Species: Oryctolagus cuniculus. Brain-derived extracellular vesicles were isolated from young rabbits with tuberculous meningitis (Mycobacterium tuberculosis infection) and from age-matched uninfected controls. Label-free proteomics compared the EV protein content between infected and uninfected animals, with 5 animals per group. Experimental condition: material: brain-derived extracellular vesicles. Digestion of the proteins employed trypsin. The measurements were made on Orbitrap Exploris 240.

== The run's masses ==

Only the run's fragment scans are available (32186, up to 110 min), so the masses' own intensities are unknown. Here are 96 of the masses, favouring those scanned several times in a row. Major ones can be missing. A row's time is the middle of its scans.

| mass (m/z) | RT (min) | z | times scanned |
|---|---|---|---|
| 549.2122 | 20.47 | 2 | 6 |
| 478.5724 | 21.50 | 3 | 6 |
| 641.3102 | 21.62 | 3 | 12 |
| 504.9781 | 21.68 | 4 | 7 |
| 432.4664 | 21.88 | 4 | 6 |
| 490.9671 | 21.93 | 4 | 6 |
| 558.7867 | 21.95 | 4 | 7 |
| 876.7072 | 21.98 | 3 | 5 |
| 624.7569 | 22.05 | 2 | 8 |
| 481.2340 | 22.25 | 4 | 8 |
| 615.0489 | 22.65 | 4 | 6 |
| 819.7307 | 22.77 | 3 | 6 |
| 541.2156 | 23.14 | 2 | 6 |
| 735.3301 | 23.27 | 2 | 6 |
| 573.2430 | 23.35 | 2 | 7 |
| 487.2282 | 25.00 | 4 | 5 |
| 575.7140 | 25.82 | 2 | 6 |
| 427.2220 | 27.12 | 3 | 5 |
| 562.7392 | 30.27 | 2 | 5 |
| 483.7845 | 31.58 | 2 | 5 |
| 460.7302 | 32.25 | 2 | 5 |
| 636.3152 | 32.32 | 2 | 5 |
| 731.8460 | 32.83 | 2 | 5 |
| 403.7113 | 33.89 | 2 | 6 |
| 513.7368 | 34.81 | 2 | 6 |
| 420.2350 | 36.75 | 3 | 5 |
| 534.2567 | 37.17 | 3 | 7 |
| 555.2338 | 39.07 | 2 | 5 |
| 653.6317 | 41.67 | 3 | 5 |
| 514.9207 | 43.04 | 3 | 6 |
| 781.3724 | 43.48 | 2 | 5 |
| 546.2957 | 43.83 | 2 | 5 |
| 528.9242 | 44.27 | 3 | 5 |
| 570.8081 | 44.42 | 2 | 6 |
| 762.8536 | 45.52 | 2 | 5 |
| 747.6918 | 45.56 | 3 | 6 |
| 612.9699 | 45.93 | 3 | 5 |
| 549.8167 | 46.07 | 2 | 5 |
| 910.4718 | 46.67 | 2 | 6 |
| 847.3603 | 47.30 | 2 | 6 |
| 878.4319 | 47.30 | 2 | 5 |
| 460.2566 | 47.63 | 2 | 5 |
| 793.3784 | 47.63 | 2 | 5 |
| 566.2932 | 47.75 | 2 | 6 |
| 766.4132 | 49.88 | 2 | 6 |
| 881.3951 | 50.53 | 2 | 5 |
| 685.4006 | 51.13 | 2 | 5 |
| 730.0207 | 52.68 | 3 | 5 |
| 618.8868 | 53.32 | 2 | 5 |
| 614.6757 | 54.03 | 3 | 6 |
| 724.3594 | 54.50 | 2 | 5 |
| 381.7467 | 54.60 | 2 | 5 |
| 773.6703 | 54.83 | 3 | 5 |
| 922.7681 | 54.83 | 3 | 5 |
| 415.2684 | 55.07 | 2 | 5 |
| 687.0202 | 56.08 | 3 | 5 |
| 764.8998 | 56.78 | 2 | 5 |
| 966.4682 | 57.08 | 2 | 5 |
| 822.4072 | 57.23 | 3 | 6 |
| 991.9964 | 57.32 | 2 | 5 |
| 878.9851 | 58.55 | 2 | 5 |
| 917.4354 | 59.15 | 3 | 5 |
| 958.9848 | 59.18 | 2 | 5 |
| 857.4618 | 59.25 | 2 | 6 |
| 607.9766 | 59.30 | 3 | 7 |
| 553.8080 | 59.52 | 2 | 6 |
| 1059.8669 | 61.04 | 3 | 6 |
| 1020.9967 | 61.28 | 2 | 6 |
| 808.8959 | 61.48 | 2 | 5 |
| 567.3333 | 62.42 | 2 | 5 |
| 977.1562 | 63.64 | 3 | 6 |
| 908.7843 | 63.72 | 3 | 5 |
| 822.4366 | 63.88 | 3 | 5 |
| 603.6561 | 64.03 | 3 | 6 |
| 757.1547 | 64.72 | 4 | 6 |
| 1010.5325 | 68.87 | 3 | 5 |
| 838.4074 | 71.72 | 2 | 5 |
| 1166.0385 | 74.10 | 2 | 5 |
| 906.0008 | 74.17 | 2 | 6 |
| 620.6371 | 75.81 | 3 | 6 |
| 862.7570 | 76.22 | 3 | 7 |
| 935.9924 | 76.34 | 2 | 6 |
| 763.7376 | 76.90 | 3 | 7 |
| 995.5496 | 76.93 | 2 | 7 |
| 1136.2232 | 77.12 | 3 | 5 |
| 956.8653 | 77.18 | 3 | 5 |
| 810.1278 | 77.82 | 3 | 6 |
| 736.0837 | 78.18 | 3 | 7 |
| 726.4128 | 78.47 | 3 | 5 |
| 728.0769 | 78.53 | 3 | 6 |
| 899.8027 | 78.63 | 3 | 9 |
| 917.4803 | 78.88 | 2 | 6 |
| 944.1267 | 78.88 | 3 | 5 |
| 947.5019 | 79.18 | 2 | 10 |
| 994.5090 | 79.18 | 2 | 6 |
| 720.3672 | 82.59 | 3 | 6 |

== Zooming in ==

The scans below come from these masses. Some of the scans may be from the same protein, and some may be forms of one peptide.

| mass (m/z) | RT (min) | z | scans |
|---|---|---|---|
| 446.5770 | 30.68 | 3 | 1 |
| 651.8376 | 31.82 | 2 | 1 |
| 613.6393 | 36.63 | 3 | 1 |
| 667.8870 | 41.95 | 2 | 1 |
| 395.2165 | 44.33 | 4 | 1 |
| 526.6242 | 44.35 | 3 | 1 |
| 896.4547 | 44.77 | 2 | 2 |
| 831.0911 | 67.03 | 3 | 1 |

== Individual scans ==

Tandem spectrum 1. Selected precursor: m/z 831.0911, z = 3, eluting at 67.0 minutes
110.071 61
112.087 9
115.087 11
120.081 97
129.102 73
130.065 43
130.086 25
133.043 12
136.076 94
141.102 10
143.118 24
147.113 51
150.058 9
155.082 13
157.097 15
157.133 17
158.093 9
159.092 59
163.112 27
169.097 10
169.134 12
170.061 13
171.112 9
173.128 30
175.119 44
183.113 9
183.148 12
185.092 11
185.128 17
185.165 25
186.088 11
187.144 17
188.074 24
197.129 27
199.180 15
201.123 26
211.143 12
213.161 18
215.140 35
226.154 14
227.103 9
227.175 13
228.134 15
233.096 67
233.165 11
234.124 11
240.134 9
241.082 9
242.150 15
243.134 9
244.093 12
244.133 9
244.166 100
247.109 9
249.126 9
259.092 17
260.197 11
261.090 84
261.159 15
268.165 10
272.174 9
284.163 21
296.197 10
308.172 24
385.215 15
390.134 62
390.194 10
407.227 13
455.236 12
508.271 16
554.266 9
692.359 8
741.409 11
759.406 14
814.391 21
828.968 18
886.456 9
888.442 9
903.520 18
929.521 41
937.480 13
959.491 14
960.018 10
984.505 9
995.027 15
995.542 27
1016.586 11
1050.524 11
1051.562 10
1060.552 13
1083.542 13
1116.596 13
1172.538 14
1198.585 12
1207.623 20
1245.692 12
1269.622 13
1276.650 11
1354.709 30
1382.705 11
Best hit: MEEIANFPVRPSDVWIVTYPK (highly likely, 90%)
Fragment annotation:
m/z 147.11: y1+
m/z 244.17: y2+
m/z 407.23: y3+
m/z 508.27: y4+
m/z 1207.62: y10+
m/z 828.97: y14++
m/z 995.03: y17++
m/z 1051.56: y18++
m/z 261.09: b2+
m/z 390.13: b3+
m/z 129.10: y1-H2O+
m/z 130.09: y1-NH3+
m/z 226.15: y2-H2O+
m/z 233.10: a2+
m/z 112.09: imm R-NH3
m/z 120.08: imm F
m/z 136.08: imm Y
m/z 159.09: imm W

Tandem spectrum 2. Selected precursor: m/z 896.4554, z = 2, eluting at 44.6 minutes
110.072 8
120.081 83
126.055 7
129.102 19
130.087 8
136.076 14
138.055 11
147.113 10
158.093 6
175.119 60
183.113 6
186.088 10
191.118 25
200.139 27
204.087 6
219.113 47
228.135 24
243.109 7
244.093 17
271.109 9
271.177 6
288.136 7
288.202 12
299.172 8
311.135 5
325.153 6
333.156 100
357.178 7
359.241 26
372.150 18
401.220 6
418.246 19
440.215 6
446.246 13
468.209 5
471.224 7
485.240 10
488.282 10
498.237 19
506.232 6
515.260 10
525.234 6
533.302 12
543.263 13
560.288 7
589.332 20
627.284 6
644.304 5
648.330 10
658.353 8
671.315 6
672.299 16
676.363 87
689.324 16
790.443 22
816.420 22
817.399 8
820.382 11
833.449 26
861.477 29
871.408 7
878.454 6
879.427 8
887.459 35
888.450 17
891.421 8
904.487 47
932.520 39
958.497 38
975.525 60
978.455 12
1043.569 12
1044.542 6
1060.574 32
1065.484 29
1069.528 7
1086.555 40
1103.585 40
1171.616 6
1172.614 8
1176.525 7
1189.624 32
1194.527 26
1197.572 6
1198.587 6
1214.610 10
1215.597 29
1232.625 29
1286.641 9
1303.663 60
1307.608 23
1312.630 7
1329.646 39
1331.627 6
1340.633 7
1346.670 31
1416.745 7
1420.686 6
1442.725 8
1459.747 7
Best hit: unidentified
Some peaks fit a peptide that may have been co-isolated: AGNELLESSAGDDASSLR, charge 2, m/z 896.42; its peaks: y1+ 175.12, b3+ 243.11, y2+ 288.20, b4+ 372.15, y5+ 533.30, y6+ 648.33, y8+ 820.38, y9+ 891.42, y10+ 978.46, y11+ 1065.48, y12+ 1194.53, y13+ 1307.61, y14+ 1420.69

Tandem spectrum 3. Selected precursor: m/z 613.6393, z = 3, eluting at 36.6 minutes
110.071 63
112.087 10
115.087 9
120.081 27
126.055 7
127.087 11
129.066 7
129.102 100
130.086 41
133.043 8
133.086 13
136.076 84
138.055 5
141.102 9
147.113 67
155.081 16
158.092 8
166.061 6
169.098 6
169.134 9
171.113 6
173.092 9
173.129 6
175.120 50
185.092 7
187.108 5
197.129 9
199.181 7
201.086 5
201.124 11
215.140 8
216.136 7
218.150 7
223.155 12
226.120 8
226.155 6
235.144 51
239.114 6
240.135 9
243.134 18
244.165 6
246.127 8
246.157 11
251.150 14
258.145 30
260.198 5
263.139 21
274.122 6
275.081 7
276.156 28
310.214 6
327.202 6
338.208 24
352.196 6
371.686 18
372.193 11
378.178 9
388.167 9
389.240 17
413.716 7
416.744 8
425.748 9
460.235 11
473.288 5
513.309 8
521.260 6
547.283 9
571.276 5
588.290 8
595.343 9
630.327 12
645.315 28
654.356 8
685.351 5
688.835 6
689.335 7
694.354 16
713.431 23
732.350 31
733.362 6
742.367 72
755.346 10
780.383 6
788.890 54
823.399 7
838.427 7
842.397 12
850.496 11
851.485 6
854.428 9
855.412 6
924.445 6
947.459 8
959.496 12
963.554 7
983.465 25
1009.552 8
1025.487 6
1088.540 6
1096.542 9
Best hit: YVLSSQYRPDASPAER (almost certain, 99%)
Fragment annotation:
m/z 175.12: y1+
m/z 630.33: y6+
m/z 842.40: y8+
m/z 645.32: y11++
m/z 688.84: y12++
m/z 732.35: y13++
m/z 788.89: y14++
m/z 838.43: y15++
m/z 263.14: b2+
m/z 158.09: y1-NH3+
m/z 780.38: y14-NH3++
m/z 823.40: b7-H2O+
m/z 235.14: a2+
m/z 112.09: imm R-NH3
m/z 136.08: imm Y
m/z 689.34: y12++ isotope
Probable second peptide in the scan: KTHLC[Carbamidomethyl]DVEIPGQGPMR, charge 3, m/z 613.31; its peaks: y4+ 460.24, y5+ 588.29, y7+ 742.37, b8+ 983.47, b9+ 1096.54

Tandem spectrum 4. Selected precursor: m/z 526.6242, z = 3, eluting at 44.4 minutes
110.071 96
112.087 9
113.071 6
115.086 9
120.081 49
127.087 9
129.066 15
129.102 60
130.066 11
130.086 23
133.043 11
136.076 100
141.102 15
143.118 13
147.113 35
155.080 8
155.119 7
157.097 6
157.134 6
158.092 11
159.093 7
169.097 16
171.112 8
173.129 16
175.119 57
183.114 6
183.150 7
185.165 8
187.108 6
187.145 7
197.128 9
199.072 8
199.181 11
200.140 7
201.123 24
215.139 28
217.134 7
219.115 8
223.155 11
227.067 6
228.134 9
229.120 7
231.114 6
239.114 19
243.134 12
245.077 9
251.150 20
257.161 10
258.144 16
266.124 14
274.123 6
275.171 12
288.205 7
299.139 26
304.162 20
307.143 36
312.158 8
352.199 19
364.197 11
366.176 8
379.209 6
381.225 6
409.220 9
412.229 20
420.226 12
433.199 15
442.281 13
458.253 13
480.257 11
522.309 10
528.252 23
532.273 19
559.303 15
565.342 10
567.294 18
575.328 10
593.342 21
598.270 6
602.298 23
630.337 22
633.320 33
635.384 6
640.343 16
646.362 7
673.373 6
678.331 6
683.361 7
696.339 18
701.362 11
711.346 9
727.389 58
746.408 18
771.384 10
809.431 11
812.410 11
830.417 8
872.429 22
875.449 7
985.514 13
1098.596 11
Best hit: AGLTHLITMDLHQK (more likely than not, 65%) / AGLTHIITMDLHQK (less likely, 25%)
I/L variants: identical fragment masses.
Fragment annotation (top candidate):
m/z 147.11: y1+
m/z 275.17: y2+
m/z 412.23: y3+
m/z 640.34: y5+
m/z 771.38: y6+
m/z 872.43: y7+
m/z 985.51: y8+
m/z 1098.60: y9+
m/z 129.07: b2+
m/z 480.26: b5+
m/z 593.34: b6+
m/z 129.10: y1-H2O+
m/z 130.09: y1-NH3+
m/z 257.16: y2-H2O+
m/z 258.14: y2-NH3+
m/z 312.16: y5-NH3++
m/z 575.33: b6-H2O+
m/z 565.34: a6+
m/z 352.20: int LTH
m/z 366.18: int DLH
m/z 379.21: int LHQ
m/z 409.22: int GLTH
m/z 110.07: imm H
Probable second peptide in the scan: KVAGMDVELTVEER, charge 3, m/z 525.94; its peaks: y1+ 175.12, y2+ 304.16, y4+ 532.27, b6+ 602.30, y5+ 633.32, b7+ 701.36, y6+ 746.41, y7+ 875.45

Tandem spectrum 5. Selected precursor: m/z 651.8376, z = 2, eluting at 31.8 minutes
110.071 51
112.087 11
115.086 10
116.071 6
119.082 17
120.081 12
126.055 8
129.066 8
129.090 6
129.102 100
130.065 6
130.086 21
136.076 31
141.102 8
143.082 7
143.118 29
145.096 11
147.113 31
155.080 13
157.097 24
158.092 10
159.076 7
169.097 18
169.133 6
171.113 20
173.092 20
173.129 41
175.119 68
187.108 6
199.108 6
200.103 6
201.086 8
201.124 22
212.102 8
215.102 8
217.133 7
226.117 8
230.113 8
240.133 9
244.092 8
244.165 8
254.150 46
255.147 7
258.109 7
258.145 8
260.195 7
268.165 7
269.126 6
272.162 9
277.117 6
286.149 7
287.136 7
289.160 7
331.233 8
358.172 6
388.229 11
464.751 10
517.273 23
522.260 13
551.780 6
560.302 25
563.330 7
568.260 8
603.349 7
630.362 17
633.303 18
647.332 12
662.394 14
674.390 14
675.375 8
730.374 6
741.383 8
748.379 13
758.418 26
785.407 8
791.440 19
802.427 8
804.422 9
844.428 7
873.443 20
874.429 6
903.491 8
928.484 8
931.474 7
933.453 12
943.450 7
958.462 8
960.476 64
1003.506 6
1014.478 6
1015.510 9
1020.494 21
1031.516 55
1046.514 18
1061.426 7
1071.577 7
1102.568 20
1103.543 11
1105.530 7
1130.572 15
Best hit: ATVASDQIEVNR (almost certain, 99%)
Fragment annotation:
m/z 175.12: y1+
m/z 289.16: y2+
m/z 388.23: y3+
m/z 517.27: y4+
m/z 630.36: y5+
m/z 758.42: y6+
m/z 873.44: y7+
m/z 960.48: y8+
m/z 1031.52: y9+
m/z 1130.57: y10+
m/z 173.09: b2+
m/z 272.16: b3+
m/z 158.09: y1-NH3+
m/z 741.38: y6-NH3+
m/z 943.45: y8-NH3+
m/z 1014.48: y9-NH3+
m/z 155.08: b2-H2O+
m/z 254.15: b3-H2O+
m/z 145.10: a2+
m/z 244.17: a3+
m/z 240.13: int VAS-H2O
m/z 258.15: int VAS
m/z 112.09: imm R-NH3

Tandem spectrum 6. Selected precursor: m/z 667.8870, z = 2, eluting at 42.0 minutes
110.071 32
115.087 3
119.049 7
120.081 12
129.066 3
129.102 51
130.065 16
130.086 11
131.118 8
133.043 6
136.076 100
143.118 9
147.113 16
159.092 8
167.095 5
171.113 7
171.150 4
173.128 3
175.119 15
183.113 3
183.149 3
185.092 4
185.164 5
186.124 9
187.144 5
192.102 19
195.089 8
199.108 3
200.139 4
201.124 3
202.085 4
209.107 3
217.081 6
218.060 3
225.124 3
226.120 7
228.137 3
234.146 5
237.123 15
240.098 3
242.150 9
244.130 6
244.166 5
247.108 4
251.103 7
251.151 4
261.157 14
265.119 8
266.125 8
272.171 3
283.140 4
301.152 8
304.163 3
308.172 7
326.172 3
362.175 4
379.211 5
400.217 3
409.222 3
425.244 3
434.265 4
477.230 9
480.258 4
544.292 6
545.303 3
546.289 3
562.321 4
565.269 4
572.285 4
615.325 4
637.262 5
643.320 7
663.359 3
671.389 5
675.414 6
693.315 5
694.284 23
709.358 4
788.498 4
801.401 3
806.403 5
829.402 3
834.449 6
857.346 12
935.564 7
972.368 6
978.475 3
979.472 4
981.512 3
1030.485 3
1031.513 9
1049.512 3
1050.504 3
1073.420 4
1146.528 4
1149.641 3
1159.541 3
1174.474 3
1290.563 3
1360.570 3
Best hit: GKDVFIIQTVSK (highly likely, 90%)
Fragment annotation:
m/z 147.11: y1+
m/z 234.15: y2+
m/z 434.27: y4+
m/z 562.32: y5+
m/z 675.41: y6+
m/z 788.50: y7+
m/z 935.56: y8+
m/z 1149.64: y10+
m/z 186.12: b2+
m/z 301.15: b3+
m/z 400.22: b4+
m/z 129.10: y1-H2O+
m/z 130.09: y1-NH3+
m/z 545.30: y5-NH3+
m/z 283.14: b3-H2O+
m/z 120.08: imm F
Probable second peptide in the scan: YTIGHAWTTDYGC[Carbamidomethyl]SENK, charge 3, m/z 668.29; its peaks: y2+ 261.16, b2+ 265.12, y4+ 477.23, b5+ 572.29, y5+ 637.26, b6+ 643.32, y6+ 694.28, b7+ 829.40, y7+ 857.35, y9+ 1073.42, b10+ 1146.53, y10+ 1174.47

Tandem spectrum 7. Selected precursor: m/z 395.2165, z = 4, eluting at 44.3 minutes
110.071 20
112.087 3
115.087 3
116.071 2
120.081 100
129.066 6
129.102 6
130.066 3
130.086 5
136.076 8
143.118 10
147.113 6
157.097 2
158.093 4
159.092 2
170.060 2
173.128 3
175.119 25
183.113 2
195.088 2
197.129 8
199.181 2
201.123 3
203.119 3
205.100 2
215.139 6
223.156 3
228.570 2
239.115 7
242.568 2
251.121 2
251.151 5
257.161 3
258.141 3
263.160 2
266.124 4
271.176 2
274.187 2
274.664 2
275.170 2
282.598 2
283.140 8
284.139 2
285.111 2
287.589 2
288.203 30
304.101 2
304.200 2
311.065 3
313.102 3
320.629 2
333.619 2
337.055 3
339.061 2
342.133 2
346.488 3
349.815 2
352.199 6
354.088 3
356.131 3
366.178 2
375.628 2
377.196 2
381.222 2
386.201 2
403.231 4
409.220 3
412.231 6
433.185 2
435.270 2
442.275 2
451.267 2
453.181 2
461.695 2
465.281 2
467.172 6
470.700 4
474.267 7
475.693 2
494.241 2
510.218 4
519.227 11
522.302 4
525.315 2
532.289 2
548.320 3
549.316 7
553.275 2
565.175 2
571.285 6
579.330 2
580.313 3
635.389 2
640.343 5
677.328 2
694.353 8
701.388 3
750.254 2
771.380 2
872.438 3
Best hit: AGLTHLITMDLHQK (more likely than not, 65%) / AGLTHIITMDLHQK (less likely, 25%)
I/L variants: identical fragment masses.
Fragment annotation (top candidate):
m/z 147.11: y1+
m/z 275.17: y2+
m/z 412.23: y3+
m/z 525.32: y4+
m/z 263.16: y4++
m/z 640.34: y5+
m/z 771.38: y6+
m/z 386.20: y6++
m/z 872.44: y7+
m/z 129.07: b2+
m/z 129.10: y1-H2O+
m/z 130.09: y1-NH3+
m/z 257.16: y2-H2O+
m/z 258.14: y2-NH3+
m/z 110.07: imm H

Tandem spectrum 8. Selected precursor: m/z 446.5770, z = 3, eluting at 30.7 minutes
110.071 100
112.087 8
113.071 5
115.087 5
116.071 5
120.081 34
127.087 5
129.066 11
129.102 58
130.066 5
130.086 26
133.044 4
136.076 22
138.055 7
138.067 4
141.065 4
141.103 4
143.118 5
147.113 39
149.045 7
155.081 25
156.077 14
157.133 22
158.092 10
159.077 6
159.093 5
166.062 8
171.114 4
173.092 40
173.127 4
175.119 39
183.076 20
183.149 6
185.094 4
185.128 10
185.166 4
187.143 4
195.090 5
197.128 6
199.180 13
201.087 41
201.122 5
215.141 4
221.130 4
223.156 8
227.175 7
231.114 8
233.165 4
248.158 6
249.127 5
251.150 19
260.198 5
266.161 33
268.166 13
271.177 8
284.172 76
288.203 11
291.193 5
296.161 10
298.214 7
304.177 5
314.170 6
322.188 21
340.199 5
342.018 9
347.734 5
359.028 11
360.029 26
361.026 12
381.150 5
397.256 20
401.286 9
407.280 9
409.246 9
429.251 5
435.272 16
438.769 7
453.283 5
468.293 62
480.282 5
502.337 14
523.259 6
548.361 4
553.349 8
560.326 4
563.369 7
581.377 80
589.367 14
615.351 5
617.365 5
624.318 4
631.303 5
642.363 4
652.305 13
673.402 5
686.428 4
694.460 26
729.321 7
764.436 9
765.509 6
Best hit: ASLHGGEPSTIIR (almost certain, 99%)
Fragment annotation:
m/z 175.12: y1+
m/z 288.20: y2+
m/z 401.29: y3+
m/z 502.34: y4+
m/z 589.37: y5+
m/z 686.43: y6+
m/z 159.08: b2+
m/z 523.26: b6+
m/z 652.31: b7+
m/z 158.09: y1-NH3+
m/z 271.18: y2-NH3+
m/z 141.07: b2-H2O+
m/z 110.07: imm H
m/z 112.09: imm R-NH3

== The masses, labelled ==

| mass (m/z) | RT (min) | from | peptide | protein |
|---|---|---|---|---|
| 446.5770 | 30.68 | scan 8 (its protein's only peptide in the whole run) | ASLHGGEPSTIIR | Uncharacterized protein (A0A5F9D681) (rests on one peptide) |
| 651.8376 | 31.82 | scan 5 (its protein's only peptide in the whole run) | ATVASDQIEVNR | SPECC1L (rests on one peptide) |
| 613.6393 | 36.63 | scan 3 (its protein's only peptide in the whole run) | YVLSSQYRPDASPAER | AFDN (rests on one peptide) |
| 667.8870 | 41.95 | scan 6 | GKDVFIIQTVSK | PRPSAP2 |
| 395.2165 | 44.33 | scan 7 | AGLTHLITMDLHQK (I or L uncertain) | PRPSAP2 |
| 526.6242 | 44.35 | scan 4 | AGLTHLITMDLHQK (I or L uncertain) | PRPSAP2 |
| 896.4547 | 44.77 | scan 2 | unknown | - |
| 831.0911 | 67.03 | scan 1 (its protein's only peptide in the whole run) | MEEIANFPVRPSDVWIVTYPK | Sult4a1 (rests on one peptide) |

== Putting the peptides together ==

- Scans 4, 6 and 7: 2 peptides of Phosphoribosyl pyrophosphate synthase-associated protein 2 (PRPSAP2, A0A5F9C0T9). These scans cover residues 69-80 and 137-150 of its 369 residues.